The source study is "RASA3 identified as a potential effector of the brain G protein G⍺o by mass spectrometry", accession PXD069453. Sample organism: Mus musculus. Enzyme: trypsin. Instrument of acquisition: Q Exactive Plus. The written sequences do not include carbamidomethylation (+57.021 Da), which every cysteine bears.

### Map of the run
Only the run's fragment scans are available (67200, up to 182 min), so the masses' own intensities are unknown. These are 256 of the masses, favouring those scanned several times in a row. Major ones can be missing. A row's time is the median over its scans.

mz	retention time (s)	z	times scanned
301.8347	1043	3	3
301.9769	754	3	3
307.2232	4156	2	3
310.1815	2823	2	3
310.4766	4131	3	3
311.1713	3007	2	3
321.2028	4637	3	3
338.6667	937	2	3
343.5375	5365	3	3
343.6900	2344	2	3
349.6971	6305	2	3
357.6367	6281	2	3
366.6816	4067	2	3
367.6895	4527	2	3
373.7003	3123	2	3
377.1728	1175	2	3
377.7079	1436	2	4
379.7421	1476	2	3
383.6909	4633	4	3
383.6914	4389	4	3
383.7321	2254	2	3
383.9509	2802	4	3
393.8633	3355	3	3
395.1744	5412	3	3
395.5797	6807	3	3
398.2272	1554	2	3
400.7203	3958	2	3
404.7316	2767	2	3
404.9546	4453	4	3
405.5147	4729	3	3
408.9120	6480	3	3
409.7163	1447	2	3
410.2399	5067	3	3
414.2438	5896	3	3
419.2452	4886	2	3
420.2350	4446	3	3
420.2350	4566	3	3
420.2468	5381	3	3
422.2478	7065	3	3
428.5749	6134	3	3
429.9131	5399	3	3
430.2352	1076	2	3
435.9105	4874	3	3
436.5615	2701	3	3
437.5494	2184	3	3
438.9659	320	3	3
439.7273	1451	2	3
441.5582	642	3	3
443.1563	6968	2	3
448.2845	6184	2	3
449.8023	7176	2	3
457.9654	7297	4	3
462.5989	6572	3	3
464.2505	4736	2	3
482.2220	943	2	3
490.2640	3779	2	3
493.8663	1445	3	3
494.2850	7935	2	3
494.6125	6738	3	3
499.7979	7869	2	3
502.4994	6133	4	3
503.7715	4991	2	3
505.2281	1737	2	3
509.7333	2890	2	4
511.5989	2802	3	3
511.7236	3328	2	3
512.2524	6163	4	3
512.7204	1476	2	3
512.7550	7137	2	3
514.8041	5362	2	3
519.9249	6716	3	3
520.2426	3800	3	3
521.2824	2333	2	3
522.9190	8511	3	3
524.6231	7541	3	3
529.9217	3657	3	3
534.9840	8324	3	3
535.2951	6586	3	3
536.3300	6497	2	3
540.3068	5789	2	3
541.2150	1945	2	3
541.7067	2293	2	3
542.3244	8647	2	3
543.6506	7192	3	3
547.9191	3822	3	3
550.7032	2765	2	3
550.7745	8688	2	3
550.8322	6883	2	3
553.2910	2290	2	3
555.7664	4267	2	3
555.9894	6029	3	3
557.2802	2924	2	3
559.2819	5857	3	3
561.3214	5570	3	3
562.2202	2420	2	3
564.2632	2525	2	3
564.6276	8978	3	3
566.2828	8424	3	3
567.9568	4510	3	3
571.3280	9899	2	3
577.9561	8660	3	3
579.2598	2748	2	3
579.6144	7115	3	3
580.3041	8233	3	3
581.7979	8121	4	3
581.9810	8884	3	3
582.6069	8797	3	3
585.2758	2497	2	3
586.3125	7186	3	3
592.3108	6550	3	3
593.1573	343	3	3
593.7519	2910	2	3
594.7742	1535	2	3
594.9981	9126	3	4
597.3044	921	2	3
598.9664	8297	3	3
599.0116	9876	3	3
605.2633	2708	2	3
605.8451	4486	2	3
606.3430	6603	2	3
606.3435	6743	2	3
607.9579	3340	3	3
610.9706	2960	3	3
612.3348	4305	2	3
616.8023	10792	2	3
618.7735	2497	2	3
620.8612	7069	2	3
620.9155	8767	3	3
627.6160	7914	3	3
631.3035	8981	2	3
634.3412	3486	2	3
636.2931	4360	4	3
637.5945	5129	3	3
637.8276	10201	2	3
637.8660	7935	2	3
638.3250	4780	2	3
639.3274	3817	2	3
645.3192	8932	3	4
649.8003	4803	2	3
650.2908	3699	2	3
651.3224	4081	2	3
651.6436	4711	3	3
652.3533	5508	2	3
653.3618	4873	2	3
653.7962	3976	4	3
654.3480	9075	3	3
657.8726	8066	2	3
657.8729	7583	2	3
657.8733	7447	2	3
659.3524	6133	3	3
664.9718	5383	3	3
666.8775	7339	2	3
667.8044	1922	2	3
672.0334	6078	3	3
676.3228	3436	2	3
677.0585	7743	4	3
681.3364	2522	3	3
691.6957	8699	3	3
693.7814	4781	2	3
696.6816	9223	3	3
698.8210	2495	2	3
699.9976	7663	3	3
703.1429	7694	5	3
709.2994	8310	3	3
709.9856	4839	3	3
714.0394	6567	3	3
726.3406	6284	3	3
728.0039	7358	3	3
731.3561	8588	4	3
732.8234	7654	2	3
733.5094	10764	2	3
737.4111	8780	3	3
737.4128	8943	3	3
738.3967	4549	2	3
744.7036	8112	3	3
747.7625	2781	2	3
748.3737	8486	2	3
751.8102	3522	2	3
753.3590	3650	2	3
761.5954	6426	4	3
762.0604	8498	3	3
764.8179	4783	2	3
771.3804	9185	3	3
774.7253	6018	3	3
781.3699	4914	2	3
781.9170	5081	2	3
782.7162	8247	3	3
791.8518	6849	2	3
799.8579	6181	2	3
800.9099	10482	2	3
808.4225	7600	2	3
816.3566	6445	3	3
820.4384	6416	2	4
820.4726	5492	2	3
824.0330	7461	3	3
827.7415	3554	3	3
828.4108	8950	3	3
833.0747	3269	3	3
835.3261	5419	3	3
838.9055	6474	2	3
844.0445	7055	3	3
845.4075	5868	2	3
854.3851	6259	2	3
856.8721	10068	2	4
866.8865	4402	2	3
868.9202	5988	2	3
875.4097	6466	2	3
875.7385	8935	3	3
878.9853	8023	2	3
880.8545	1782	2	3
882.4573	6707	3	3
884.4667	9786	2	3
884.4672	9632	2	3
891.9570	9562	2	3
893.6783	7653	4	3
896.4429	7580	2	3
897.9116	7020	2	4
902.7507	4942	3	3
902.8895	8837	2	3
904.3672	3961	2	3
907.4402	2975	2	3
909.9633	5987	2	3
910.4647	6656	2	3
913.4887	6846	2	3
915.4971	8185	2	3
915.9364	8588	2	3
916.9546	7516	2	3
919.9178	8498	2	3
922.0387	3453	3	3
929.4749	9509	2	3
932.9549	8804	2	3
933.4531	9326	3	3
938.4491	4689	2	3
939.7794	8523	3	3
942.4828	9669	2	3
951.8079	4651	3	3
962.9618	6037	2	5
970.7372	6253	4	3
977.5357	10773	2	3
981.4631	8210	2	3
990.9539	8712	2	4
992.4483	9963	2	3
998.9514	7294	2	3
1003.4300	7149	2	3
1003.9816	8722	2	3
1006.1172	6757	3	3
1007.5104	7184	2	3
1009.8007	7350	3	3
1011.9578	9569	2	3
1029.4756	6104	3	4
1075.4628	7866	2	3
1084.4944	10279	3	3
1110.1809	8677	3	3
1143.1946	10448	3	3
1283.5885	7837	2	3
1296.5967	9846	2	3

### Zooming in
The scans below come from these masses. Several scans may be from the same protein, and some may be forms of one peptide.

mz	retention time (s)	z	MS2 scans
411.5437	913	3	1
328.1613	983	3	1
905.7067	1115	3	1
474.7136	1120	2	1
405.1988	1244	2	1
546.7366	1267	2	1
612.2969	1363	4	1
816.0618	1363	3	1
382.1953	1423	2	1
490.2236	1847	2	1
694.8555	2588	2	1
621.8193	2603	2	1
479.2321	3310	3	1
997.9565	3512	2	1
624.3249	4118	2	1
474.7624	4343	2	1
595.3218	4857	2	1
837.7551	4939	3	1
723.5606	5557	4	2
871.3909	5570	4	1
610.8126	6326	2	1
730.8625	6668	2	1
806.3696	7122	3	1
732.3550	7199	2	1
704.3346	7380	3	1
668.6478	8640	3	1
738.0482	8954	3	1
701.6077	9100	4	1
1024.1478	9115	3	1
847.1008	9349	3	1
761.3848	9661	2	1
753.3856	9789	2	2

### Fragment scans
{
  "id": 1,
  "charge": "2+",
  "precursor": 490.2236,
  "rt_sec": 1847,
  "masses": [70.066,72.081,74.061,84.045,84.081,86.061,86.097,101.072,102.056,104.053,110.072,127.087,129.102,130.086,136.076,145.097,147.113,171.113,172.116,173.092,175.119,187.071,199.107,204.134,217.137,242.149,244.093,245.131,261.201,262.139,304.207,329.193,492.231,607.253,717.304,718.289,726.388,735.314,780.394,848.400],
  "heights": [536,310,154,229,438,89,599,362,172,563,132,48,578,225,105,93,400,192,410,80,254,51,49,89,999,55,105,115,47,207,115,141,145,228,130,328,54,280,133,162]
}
Ranked matches:
1) MLQDTEDK [0.99]
Fragment ions: a2 (217.137), L/I immonium (86.097), y1-18 (129.102), M immonium (104.053), K-17 immonium (84.081), y1 (147.113), Q immonium (101.072), y6-17 (718.289), y6 (735.314), E-18 immonium (84.045), y5 (607.253), y1-17 (130.086), y2 (262.139), E immonium (102.056), y7 (848.400), T immonium (74.061), y4 (492.231), y6-18 (717.304), b2 (245.131), internal QD (244.093), internal LQ (242.149)

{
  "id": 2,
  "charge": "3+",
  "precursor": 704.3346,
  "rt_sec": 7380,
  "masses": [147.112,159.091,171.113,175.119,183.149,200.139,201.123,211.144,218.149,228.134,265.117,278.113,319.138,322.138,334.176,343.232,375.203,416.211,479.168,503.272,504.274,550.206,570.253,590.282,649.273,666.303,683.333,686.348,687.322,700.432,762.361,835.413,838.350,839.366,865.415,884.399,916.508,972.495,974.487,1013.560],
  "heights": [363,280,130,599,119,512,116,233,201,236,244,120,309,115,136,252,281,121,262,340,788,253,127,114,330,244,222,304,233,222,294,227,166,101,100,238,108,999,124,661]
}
Ranked matches:
1) NLFMQM[+15.9949]GMEPSENAAIIAK [0.40]
2) NLFM[+15.9949]QMGMEPSENAAIIAK [0.30]
3) NLFMQMGM[+15.9949]EPSENAAIIAK [0.20]
These differ only in where the modification sits.
Fragment ions for the first candidate: y10 (1013.560), a2 (200.139), y1 (147.112), b3 (375.203), b2 (228.134), y7 (700.432), y2 (218.149), b7 (838.350), internal PSENAA (570.253), y2-17 (201.123), y9 (916.508)

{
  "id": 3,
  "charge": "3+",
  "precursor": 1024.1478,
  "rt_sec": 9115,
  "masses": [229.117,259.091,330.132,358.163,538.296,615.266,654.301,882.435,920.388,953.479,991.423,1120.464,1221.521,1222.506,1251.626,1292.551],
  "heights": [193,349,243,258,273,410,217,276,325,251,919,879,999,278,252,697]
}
Ranked matches:
1) AQSAQEPAVAQAVVEEAVATEAEEEEEGAK [0.90]
Fragment ions: y11 (1221.521), y9 (991.423), y10 (1120.464), y12 (1292.551), b6 (615.266), internal EE (259.091), y8 (920.388), b9 (882.435), internal PAVAQA (538.296), internal VEE (358.163), b13 (1251.626), b10 (953.479), internal EEA (330.132), internal VE (229.117)

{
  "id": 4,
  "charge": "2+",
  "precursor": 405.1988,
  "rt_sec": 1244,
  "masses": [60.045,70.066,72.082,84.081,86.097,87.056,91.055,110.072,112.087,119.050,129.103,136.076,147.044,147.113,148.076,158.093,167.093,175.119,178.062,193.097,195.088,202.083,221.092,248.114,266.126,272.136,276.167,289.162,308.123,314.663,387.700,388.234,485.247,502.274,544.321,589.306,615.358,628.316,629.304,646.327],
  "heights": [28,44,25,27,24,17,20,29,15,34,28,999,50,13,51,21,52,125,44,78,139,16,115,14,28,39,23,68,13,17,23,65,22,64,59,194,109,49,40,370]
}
Ranked matches:
1) YGSNVNR [0.99]
Fragment ions: Y immonium (136.076), y6 (646.327), y5 (589.306), y1 (175.119), b2 (221.092), a2 (193.097), y2 (289.162), y3 (388.234), y4 (502.274), y6-18 (628.316), y6-17 (629.304), y2-17 (272.136), S immonium (60.045), V immonium (72.082), y4-17 (485.247), y1-17 (158.093), N immonium (87.056), y6-18(2+) (314.663), internal SN (202.083), R-17 immonium (112.087), b3 (308.123)

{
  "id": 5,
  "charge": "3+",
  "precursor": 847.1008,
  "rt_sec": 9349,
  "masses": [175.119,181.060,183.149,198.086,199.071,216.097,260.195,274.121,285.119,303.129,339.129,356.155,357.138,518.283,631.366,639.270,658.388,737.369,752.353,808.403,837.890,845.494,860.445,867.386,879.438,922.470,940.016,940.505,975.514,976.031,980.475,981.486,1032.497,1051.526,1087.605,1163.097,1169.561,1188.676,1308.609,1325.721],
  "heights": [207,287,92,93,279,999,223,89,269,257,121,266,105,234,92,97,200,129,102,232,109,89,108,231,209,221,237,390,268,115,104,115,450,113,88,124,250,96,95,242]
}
Ranked matches:
1) SQSASEAPLSQQHTLETLLEEIK [0.99]
Fragment ions: b2 (216.097), b2-17 (199.071), b3-18 (285.119), y17(2+) (975.514), b4-18 (356.155), b3 (303.129), y11 (1325.721), y16(2+) (940.016), y4 (518.283), y2 (260.195), b4-17 (357.138), y10 (1188.676), b2-18 (198.086), y5 (631.366), y7 (845.494), y9 (1087.605)

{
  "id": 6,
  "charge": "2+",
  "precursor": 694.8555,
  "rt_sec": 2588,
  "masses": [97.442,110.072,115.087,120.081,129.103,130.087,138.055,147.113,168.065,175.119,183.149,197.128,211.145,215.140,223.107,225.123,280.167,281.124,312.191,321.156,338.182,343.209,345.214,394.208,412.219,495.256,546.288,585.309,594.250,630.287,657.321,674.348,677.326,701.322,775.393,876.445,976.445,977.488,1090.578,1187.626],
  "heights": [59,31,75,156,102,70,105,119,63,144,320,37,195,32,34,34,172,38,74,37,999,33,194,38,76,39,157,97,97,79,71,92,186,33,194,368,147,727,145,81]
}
Ranked matches:
1) GGSPLTTTQGGSPTK [0.99]
Fragment ions: y10 (977.488), y9 (876.445), internal PL-28 (183.149), internal PL (211.145), y3 (345.214), y8 (775.393), y6 (546.288), y11 (1090.578), y1 (147.113), y1-18 (129.103), y12-18(2+) (585.309), y7 (674.348), y12 (1187.626), b5 (412.219), internal PLT (312.191), y7-17 (657.321), y1-17 (130.087), b6-18 (495.256), b4-18 (281.124), b5-18 (394.208), internal LT-18 (197.128), internal LT (215.140)

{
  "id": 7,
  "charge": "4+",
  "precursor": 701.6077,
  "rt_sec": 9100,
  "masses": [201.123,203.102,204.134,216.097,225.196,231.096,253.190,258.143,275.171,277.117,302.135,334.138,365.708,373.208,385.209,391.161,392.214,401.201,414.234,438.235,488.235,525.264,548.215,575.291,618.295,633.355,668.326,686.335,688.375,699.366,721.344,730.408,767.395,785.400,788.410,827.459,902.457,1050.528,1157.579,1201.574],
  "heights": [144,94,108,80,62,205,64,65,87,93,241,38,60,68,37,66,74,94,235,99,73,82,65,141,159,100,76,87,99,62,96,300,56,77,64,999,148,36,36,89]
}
Ranked matches:
1) TEAVSPTVSQLSAVFENSEPPGALTSGK [0.90]
Fragment ions: y9 (827.459), y8 (730.408), b3 (302.135), y9(2+) (414.234), b2 (231.096), y18(2+) (902.457), internal TV (201.123), y2 (204.134), y7 (633.355), a2 (203.102), b4 (401.201), internal FE (277.117), b7 (686.335), internal SQ (216.097), b8 (785.400), b7-18 (668.326), y4 (392.214), b5 (488.235), a4 (373.208), internal FEN (391.161), internal AVS (258.143), y8(2+) (365.708), b8-18 (767.395), internal VSPT (385.209), y12 (1157.579), y21-18(2+) (1050.528)

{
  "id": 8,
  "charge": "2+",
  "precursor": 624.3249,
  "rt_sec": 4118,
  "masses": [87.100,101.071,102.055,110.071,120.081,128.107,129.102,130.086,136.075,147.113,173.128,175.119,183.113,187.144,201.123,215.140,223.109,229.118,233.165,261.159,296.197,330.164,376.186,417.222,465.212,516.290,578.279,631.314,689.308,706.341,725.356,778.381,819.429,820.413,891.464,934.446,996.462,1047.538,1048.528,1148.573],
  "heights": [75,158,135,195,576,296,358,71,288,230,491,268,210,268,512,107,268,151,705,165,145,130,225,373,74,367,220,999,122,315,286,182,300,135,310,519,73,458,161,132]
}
Ranked matches:
1) VTLDLQNSTEK [0.99]
Fragment ions: y8 (934.446), b2 (201.123), a2 (173.128), y9 (1047.538), y1-18 (129.102), y6 (706.341), y7 (819.429), y1 (147.113), y5 (578.279), b2-18 (183.113), Q immonium (101.071), b3-18 (296.197), E immonium (102.055), y10 (1148.573), internal TLD (330.164), y6-17 (689.308), y1-17 (130.086)

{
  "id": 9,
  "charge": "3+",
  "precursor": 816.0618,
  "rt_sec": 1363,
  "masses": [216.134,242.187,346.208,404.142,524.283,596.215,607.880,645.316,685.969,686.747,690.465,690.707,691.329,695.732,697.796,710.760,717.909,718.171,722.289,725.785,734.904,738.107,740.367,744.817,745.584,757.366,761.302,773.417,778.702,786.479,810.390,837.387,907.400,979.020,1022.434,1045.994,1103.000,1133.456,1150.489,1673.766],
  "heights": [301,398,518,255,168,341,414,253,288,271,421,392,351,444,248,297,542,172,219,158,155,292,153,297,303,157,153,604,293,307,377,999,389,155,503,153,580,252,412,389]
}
Ranked matches:
1) LKDSNSKPPSNKQDTDTEDAQK [0.90]
Fragment ions: y15(2+) (837.387), b7 (773.417), y20(2+) (1103.000), y3 (346.208), y9 (1022.434), y10 (1150.489), b2 (242.187), y8 (907.400), y15 (1673.766), prec-17(3+) (810.390), y6 (691.329), internal SK (216.134), internal DSNS (404.142), b6 (645.316), y10-17 (1133.456), internal PPSNK (524.283)

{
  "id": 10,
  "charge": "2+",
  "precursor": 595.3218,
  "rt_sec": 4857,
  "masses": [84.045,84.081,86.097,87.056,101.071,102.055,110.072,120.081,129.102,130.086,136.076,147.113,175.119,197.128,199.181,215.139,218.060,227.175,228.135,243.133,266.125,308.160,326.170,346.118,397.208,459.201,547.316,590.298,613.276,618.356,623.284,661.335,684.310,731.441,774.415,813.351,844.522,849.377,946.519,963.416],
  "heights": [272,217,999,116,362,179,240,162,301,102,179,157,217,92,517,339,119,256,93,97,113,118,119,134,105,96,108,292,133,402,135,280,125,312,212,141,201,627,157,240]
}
Ranked matches:
1) GCQLIATGTLR [0.99]
Fragment ions: L/I immonium (86.097), y6 (618.356), Q immonium (101.071), y7 (731.441), Q-17 immonium (84.045), y1 (175.119), y8 (844.522), b3 (346.118), b2 (218.060), y5 (547.316), b4 (459.201)

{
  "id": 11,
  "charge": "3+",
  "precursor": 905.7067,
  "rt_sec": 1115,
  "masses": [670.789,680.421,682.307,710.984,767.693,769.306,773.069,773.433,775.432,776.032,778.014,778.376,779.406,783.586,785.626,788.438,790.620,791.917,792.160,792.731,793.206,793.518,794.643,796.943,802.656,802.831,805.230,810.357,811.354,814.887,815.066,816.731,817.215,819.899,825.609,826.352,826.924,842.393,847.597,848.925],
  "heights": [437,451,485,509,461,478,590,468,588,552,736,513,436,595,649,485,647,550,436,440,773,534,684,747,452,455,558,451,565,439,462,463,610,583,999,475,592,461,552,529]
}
Ranked matches: none found

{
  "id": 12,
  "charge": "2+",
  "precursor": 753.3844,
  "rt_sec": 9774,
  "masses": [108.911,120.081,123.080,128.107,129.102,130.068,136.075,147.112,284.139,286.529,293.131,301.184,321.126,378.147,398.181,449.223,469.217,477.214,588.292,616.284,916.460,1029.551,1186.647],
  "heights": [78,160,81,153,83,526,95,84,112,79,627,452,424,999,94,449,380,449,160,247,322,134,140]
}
Ranked matches:
1) [+26.0157]-MYGVLPWNAFPGK [0.90]
Fragment ions: b3 (378.147), a2 (293.131), a1 (130.068), y3 (301.184), a4 (449.223), b4 (477.214), b2 (321.126), internal PWNA (469.217), y8 (916.460), internal PWNAF (616.284), F immonium (120.081), y9 (1029.551), internal PW (284.139), Y immonium (136.075), internal PWN (398.181), y1 (147.112), y1-18 (129.102)

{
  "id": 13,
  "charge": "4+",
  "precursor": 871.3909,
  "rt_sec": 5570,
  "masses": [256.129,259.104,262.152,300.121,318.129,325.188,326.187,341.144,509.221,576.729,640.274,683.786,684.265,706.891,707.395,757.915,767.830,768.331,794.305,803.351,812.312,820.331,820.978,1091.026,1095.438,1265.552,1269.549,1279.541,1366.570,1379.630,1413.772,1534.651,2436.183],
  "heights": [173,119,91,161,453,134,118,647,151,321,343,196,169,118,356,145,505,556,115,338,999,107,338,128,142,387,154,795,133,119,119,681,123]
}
Ranked matches:
1) AN[+0.9840]GHSTDQPQDLLGNSLQAPASPSSSTSSHCSSR [0.80]
Fragment ions: b8 (812.312), y12 (1279.541), y15 (1534.651), internal DQP (341.144), y15(2+) iso1 (768.331), y15(2+) (767.830), b12 (1265.552), y12(2+) (640.274), y16(2+) (803.351), b11(2+) (576.729), y13(2+) (683.786), internal PAS (256.129), b7 (684.265), y4 (509.221), y10 (1095.438), y13 (1366.570), internal GNS (259.104), b8-18 (794.305), y7 (820.331), y2 (262.152)

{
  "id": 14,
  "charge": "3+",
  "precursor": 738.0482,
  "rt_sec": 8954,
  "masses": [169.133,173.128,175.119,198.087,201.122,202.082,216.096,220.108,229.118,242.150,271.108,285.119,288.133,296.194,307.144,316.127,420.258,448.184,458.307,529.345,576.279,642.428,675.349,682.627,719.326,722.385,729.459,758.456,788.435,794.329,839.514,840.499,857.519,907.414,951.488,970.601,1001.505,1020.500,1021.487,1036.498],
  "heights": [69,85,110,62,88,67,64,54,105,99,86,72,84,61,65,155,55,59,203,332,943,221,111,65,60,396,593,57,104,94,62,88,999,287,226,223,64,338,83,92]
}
Ranked matches:
1) VHPSEDEILIQYLVPATCK [0.90]
Fragment ions: y5 (576.279), b9 (1020.500), b8 (907.414), y8 (951.488), y6 (675.349), y7 (788.435), b7 (794.329), y2 (307.144)

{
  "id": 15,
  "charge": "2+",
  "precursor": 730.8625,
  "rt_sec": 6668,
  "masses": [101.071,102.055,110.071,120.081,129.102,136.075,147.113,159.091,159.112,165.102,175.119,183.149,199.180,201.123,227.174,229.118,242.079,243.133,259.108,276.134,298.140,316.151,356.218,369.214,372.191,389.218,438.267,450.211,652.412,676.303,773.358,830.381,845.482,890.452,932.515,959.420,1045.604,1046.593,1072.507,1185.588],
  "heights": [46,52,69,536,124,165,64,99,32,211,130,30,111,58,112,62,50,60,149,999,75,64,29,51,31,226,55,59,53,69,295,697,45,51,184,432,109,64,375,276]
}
Ranked matches:
1) FQILEGPPESMGR [0.99]
Fragment ions: b2 (276.134), y8 (830.381), F immonium (120.081), y9 (959.420), y10 (1072.507), y7 (773.358), y11 (1185.588), b3 (389.218), b2-17 (259.108), y1 (175.119), internal IL (227.174), internal IL-28 (199.180), y6 (676.303), internal LE (243.133), y4 (450.211), E immonium (102.055), Q immonium (101.071), b3-17 (372.191), internal ILE (356.218)

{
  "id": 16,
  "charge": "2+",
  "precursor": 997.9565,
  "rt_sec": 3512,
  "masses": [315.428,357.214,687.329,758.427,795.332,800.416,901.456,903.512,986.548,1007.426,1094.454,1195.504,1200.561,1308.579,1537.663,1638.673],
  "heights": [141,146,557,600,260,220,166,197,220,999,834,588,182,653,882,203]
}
Ranked matches:
1) KDLTGGDLTSPDASASSCGR [0.90]
Fragment ions: y10 (1007.426), y16 (1537.663), y11 (1094.454), y13 (1308.579), y12 (1195.504), b7 (687.329), y8 (795.332), b8 (800.416), y17 (1638.673), b12 (1200.561), b9 (901.456), b3 (357.214)

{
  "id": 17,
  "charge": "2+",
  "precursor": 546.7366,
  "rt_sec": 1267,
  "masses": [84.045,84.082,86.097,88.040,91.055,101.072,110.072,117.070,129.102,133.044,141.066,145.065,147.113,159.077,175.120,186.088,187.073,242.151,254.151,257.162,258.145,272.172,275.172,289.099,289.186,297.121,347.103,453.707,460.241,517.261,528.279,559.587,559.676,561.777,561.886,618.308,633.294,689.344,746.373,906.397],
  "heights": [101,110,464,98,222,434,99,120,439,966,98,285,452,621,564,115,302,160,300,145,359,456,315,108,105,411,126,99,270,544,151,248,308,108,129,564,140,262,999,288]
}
Ranked matches:
1) DACGATGPTDK [0.99]
Fragment ions: y8 (746.373), C(cam) immonium (133.044), a2 (159.077), y6 (618.308), y5 (517.261), y1 (147.113), y1-18 (129.102), b2 (187.073), y9 (906.397), y4 (460.241), y7 (689.344), b3 (347.103), K-17 immonium (84.082), internal ACG (289.099), y9(2+) (453.707), a1 (88.040)

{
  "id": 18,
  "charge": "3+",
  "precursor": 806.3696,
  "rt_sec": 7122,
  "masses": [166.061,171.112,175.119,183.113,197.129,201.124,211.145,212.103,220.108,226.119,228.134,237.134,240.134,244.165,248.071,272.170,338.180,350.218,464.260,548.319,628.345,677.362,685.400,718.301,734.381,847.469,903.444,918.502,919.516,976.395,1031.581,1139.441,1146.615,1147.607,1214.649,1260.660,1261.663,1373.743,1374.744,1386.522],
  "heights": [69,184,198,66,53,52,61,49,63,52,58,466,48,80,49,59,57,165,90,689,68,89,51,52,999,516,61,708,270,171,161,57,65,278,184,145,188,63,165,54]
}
Ranked matches:
1) VKEMDDEEYSCIALGEPLYR [0.99]
Fragment ions: y6 (734.381), y8 (918.502), y4 (548.319), y7 (847.469), y1 (175.119), y11-18 iso1 (1261.663), internal LG (171.112), b8 (976.395), y9 (1031.581), y11-18 (1260.660), y5 (677.362), b2-17 (211.145), b9 (1139.441), y2 (338.180), b11 (1386.522), b6 (718.301), internal SC (248.071)

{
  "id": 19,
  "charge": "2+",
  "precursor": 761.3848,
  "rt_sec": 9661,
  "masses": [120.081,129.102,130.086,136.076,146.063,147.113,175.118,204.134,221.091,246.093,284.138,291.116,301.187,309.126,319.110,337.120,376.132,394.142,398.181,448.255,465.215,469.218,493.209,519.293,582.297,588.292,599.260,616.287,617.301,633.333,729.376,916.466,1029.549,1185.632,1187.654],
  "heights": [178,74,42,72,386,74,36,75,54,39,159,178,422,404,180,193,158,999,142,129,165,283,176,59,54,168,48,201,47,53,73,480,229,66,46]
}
Compared with scan 12, this peptide measures about 16.00 Da heavier. Recurring here: scan 12's y1, y3, y8 and y9. Shifted by that mass: that scan's b2 to 337.120, b3 to 394.142, b4 to 493.209.
Ranked matches:
1) [+42.0106]-MYGVLPWNAFPGK [0.80]
Fragment ions: b3 (394.142), y8 (916.466), y3 (301.187), a2 (309.126), a1 (146.063), internal PWNA (469.218), y9 (1029.549), internal PWNAF (616.287), b2 (337.120), b2-18 (319.110), F immonium (120.081), b4 (493.209), a4 (465.215), internal PW (284.138), b3-18 (376.132), internal PWN (398.181), y4 (448.255), y2 (204.134), y1-18 (129.102), y1 (147.113), Y immonium (136.076), y11 (1185.632), y5 (519.293), internal YG (221.091), y6 (633.333), y1-17 (130.086)

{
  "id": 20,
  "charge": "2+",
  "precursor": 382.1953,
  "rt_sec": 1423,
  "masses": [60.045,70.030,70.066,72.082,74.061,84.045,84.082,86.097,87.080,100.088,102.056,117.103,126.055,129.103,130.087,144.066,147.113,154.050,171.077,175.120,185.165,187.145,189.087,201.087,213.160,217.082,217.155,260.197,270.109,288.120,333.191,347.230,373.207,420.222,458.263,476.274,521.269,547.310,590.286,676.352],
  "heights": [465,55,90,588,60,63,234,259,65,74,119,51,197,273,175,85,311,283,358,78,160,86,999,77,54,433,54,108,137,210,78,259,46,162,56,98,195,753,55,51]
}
Ranked matches:
1) SEAESLK [0.99]
Fragment ions: a2 (189.087), y5 (547.310), a1 (60.045), b2 (217.082), y1 (147.113), y1-18 (129.103), L/I immonium (86.097), y3 (347.230), K-17 immonium (84.082), b3 (288.120), y1-17 (130.087), b3-18 (270.109), E immonium (102.056), y2 (260.197), y4 (476.274), internal EA (201.087), E-18 immonium (84.045), y4-18 (458.263), y6 (676.352)

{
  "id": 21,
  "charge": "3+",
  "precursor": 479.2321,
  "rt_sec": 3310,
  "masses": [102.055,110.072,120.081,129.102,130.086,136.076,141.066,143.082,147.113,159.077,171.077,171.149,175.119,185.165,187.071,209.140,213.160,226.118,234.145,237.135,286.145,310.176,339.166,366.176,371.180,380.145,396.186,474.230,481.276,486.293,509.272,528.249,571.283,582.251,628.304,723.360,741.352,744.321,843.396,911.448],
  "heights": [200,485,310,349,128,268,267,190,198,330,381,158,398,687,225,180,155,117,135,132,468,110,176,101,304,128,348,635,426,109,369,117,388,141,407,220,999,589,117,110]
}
Ranked matches:
1) GEPGPSGLP[+15.9949]GPP[+15.9949]GER [0.75]
Fragment ions: y7 (741.352), y4 (474.230), y5(2+) (286.145), y6 (628.304), y1 (175.119), y5 (571.283), internal PGPSGL (509.272), internal PGPSG (396.186), a2 (159.077), y7(2+) (371.180), b2 (187.071), E immonium (102.055), internal PGPS (339.166), b7 (582.251)

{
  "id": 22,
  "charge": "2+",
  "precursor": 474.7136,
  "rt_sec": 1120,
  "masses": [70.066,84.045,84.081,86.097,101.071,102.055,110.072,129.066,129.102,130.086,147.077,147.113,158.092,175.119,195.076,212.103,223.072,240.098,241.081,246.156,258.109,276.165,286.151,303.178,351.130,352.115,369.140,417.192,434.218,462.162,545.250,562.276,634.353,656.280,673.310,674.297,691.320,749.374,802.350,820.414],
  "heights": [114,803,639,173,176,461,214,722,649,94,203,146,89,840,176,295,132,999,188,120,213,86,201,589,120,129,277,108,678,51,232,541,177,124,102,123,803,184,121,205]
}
Ranked matches:
1) EQEQMQR [0.90]
Fragment ions: b2-18 (240.098), y1 (175.119), y5 (691.320), E-18 immonium (84.045), y3 (434.218), y2 (303.178), y4 (562.276), a1 (102.055), b3-18 (369.140), y4-17 (545.250), b2 (258.109), y2-17 (286.151), b2-17 (241.081), Q immonium (101.071), y5-17 (674.297), y6-17 (802.350), y3-17 (417.192), y5-18 (673.310), y1-17 (158.092)

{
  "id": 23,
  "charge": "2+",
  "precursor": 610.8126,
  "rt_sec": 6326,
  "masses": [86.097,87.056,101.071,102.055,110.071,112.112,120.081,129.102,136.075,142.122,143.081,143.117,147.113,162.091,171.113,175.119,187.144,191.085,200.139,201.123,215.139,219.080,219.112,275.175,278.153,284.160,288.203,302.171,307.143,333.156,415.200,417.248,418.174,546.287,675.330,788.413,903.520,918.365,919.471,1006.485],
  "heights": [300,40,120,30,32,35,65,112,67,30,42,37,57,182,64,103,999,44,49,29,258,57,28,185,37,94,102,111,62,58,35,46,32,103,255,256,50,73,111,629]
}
Ranked matches:
1) TLSMIEEEIR [0.99]
Fragment ions: a2 (187.144), y8 (1006.485), L/I immonium (86.097), b2 (215.139), y6 (788.413), b3 (302.171), y1 (175.119), y2 (288.203), b3-18 (284.160), internal SM (219.080), y3 (417.248), internal SM-28 (191.085), b4-18 (415.200), E immonium (102.055), internal LS (201.123)

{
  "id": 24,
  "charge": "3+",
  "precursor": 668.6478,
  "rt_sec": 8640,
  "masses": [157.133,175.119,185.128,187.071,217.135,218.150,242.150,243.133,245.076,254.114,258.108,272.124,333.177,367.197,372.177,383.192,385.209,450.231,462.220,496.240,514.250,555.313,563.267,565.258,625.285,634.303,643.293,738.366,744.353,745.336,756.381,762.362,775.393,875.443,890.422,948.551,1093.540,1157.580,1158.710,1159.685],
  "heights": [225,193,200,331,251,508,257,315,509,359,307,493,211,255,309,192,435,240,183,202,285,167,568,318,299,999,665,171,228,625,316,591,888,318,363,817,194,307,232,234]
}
Ranked matches: not identified

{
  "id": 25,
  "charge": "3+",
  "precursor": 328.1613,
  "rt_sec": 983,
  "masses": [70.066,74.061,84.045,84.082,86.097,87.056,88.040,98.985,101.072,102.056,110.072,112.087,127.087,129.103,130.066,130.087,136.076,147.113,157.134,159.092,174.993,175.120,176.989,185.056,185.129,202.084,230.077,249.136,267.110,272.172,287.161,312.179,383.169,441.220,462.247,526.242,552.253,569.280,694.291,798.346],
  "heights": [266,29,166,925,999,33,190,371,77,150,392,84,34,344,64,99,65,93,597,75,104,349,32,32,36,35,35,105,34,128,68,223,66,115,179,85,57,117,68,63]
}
Ranked matches:
1) AIDNQEHR [0.99]
Fragment ions: L/I immonium (86.097), a2 (157.134), H immonium (110.072), y1 (175.120), y2 (312.179), D immonium (88.040), E-18 immonium (84.045), E immonium (102.056), y4 (569.280), y3 (441.220), R-17 immonium (112.087), Q immonium (101.072), y6 (798.346), y4-17 (552.253), b2 (185.129), internal DN (230.077), internal DN-28 (202.084), internal EH (267.110), N immonium (87.056)

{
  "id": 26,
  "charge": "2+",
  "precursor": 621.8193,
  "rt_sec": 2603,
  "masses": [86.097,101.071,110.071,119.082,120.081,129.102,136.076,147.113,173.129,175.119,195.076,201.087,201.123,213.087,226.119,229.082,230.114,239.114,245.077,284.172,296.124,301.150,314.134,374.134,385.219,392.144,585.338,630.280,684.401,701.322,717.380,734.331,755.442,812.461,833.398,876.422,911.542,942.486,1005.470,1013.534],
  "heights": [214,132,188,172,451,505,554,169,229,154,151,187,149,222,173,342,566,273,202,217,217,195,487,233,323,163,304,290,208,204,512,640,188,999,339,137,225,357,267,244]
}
Ranked matches:
1) TQAPQPLGTDSK [0.90]
Fragment ions: b2 (230.114), y7 (717.380), y1-18 (129.102), y9 (942.486), y10 (1013.534), b2-17 (213.087), L/I immonium (86.097), b3 (301.150), y1 (147.113), Q immonium (101.071)

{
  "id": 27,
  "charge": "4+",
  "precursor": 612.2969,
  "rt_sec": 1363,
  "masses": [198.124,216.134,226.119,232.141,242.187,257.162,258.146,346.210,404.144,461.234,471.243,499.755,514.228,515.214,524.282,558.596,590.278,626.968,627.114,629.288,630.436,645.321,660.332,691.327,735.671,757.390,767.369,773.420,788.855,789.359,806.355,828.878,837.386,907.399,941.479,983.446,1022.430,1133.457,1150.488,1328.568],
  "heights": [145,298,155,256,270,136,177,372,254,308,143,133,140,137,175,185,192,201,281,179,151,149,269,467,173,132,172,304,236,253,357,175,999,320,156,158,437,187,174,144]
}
The same neutral mass as scan 9, in a different charge state and at about the same time. The peaks in common include that scan's b6, b7, y3, y6, y8, y9, y10 and y15(2+).
Ranked matches:
1) LKDSNSKPPSNKQDTDTEDAQK [0.99]
Fragment ions: y15(2+) (837.386), y6 (691.327), y9 (1022.430), y3 (346.210), y7 (806.355), y8 (907.399), y4 (461.234), b7 (773.420), internal SK (216.134), b2 (242.187), internal DSNS (404.144), y14(2+) iso1 (789.359), y14(2+) (788.855), y5 (590.278), y10-17 (1133.457), y15(3+) (558.596), y2-17 (258.146), internal PPSNK (524.282), y15-17(2+) (828.878), y10 (1150.488), y20(3+) (735.671), b6 (645.321), internal SK-18 (198.124), y2-18 (257.162)

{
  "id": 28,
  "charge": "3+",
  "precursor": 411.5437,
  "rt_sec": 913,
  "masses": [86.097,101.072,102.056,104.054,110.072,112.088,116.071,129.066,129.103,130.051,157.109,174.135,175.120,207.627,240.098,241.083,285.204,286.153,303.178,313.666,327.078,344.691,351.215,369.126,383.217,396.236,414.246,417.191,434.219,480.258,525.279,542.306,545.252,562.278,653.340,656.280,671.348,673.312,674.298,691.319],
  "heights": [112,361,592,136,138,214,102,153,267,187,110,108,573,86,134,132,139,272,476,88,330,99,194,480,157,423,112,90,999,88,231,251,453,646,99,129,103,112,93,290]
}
Relative to scan 22, the neutral mass is about 284.20 Da heavier. Shared peaks include scan 22's y1, y2, y3, y4 and y5. Shifted by that mass: scan 22's b2 to 542.306 (b4 here).
Ranked matches:
1) RKEQEQMQR [0.99]
Fragment ions: y3 (434.219), y4 (562.278), E immonium (102.056), y1 (175.120), y2 (303.178), y4-17 (545.252), b3-18 (396.236), Q immonium (101.072), y5 (691.319), y2-17 (286.153), b4 (542.306), b4-17 (525.279), R-17 immonium (112.088), b2 (285.204), M immonium (104.054), y5-18 (673.312), b3 (414.246), y1-18 (157.109), b5 (671.348), b5-18 (653.340), y5-17 (674.298), y3-17 (417.191), b3(2+) (207.627)

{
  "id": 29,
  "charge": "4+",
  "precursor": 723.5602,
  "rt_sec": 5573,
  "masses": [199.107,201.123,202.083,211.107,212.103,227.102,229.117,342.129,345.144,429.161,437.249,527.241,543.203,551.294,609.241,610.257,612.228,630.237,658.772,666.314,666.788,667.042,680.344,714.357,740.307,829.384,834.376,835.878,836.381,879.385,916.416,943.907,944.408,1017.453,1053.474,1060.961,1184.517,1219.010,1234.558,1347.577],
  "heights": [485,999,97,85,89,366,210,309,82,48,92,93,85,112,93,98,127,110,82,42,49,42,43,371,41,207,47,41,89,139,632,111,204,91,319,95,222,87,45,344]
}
Ranked matches:
1) EVPEDSNSFESSHVYMHSDYNVYR [0.99]
Fragment ions: a2 (201.123), y7 (916.416), internal PE-28 (199.107), y5 (714.357), internal PE (227.102), y10 (1347.577), y8 (1053.474), internal PED (342.129), y9 (1184.517), b2 (229.117), y6 (829.384), y15(2+) iso1 (944.408), y14(2+) (879.385), y4 (551.294), y15(2+) (943.907), internal PEDSNS (630.237), internal SN (202.083), y17(2+) (1060.961), y8(2+) (527.241), y3 (437.249), y16(2+) (1017.453), y20(2+) (1219.010), internal PEDSN (543.203), b2-18 (211.107), internal PEDS (429.161), y13(2+) (835.878)

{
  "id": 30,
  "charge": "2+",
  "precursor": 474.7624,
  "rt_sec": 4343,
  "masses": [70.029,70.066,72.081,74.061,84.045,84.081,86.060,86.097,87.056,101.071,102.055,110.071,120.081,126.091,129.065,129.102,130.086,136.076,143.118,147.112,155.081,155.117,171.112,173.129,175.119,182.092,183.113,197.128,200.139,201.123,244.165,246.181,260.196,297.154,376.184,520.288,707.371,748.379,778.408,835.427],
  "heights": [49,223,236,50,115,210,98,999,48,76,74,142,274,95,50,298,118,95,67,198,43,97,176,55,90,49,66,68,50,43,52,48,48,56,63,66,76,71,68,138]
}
Ranked matches:
1) LGAGGAFEVK [0.99]
Fragment ions: L/I immonium (86.097), y1-18 (129.102), F immonium (120.081), V immonium (72.081), K-17 immonium (84.081), y1 (147.112), b2 (171.112), y9 (835.427), y1-17 (130.086), E-18 immonium (84.045), y7 (707.371), internal GA-28 (101.071), E immonium (102.055), y8 (778.408), a2 (143.118), internal FEV (376.184), internal GA (129.065), y2 (246.181)

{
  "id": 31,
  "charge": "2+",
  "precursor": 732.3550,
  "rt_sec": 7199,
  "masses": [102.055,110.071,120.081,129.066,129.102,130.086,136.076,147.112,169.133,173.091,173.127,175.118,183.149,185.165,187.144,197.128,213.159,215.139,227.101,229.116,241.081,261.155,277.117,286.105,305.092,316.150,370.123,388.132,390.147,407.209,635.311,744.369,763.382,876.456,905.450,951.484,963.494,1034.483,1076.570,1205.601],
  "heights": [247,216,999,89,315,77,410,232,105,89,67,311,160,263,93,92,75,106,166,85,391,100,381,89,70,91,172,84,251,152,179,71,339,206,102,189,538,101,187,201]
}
Ranked matches:
1) EEELSLQDITMR [0.99]
Fragment ions: y8 (963.494), b2-18 (241.081), y6 (763.382), y1 (175.118), a1 (102.055), y7 (876.456), y10 (1205.601), y9 (1076.570), y5 (635.311), b3-18 (370.123), y3 (407.209), b3 (388.132)

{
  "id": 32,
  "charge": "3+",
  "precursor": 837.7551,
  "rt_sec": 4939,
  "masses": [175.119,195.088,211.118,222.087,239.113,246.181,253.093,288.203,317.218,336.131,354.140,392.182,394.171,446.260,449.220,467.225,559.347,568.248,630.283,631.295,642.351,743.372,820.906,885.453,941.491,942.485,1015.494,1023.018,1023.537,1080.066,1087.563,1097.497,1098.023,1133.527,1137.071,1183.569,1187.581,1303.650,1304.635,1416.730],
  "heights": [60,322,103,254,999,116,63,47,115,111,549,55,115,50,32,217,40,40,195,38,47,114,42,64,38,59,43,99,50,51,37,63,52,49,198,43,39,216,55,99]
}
Ranked matches:
1) THDLYIQSHISENREEIEAVK [0.99]
Fragment ions: b2 (239.113), b3 (354.140), b4 (467.225), y11 (1303.650), y19(2+) (1137.071), b5 (630.283), y2 (246.181), y3 (317.218), b6 (743.372), b3-18 (336.131), a2 (211.118), y12 (1416.730), y17(2+) (1023.018), internal HD (253.093), internal DLY (392.182), b18(2+) (1098.023), y4 (446.260), b19(2+) (1133.527), y14(2+) (820.906), y5 (559.347), y16(2+) (941.491), y9 (1087.563)

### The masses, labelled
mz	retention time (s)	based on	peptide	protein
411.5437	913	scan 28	RKEQEQMQR	Ppp1r9a
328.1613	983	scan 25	AIDNQEHR	Lsm14a
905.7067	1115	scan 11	no label	-
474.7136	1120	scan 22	EQEQMQR	Ppp1r9a
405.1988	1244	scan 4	YGSNVNR	Ppp1r9a
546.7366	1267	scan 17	DACGATGPTDK	Pick1
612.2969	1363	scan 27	LKDSNSKPPSNKQDTDTEDAQK	Ppp1r9a
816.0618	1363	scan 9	LKDSNSKPPSNKQDTDTEDAQK	Ppp1r9a
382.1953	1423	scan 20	SEAESLK	Gnb5
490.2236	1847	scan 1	MLQDTEDK	Wasf1 (or a close relative)
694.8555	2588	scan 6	GGSPLTTTQGGSPTK	Ctnnd2
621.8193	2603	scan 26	TQAPQPLGTDSK	Mast1
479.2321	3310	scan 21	GEPGPSGLP[+15.9949]GPP[+15.9949]GER (uncertain)	Col1a1, if the peptide is right
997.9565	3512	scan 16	KDLTGGDLTSPDASASSCGR	Ppp1r9a
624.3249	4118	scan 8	VTLDLQNSTEK	Htt
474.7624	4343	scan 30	LGAGGAFEVK	Mast1
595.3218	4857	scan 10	GCQLIATGTLR	Cdc42bpb
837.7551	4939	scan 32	THDLYIQSHISENREEIEAVK	Gda
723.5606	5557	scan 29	EVPEDSNSFESSHVYMHSDYNVYR	Ppp1r9a
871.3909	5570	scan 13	AN[+0.9840]GHSTDQPQDLLGNSLQAPASPSSSTSSHCSSR (uncertain)	Pakap, if the peptide is right
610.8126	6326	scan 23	TLSMIEEEIR	Pakap
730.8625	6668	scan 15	FQILEGPPESMGR	Gdi1
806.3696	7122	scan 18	VKEMDDEEYSCIALGEPLYR	a variant or close relative of Pick1
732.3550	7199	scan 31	EEELSLQDITMR	Wasf1
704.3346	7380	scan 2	NLFMQM[+15.9949]GMEPSENAAIIAK (site uncertain)	Ppp1r9a
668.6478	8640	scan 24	no label	-
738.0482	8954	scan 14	VHPSEDEILIQYLVPATCK	Htt
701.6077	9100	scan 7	TEAVSPTVSQLSAVFENSEPPGALTSGK	Ppp1r9a
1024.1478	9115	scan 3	AQSAQEPAVAQAVVEEAVATEAEEEEEGAK	Iqsec3
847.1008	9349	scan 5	SQSASEAPLSQQHTLETLLEEIK	Coro6
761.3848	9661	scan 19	[+42.0106]-MYGVLPWNAFPGK (uncertain)	Plp1, if the peptide is right
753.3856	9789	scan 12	[+26.0157]-MYGVLPWNAFPGK	Plp1

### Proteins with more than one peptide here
- Scans 1 and 31: 2 peptides of Actin-binding protein WASF1 (Wasf1, Q8R5H6). These scans cover residues 87-98 and 165-172 of its 559 residues. 1 of the peptides could also come from a close relative.
- Scans 2, 4, 7, 9, 16, 22, 27, 28 and 29: 8 peptides of Neurabin-1 (Ppp1r9a, H3BJD6). These scans cover residues 59-65, 68-86, 195-222, 252-273, 363-406 and 1269-1277 of its 1292 residues.
- Scans 8 and 14: 2 peptides of Huntingtin (Htt, P42859). These scans cover residues 1232-1242 and 2707-2725 of its 3119 residues.
- Scans 17 and 18: 2 peptides of PRKCA-binding protein (Pick1, Q62083) or of its close relatives.
- Scans 26 and 30: 2 peptides of Microtubule-associated serine/threonine-protein kinase 1 (Mast1, Q9R1L5). These scans cover residues 635-644 and 1448-1459 of its 1570 residues.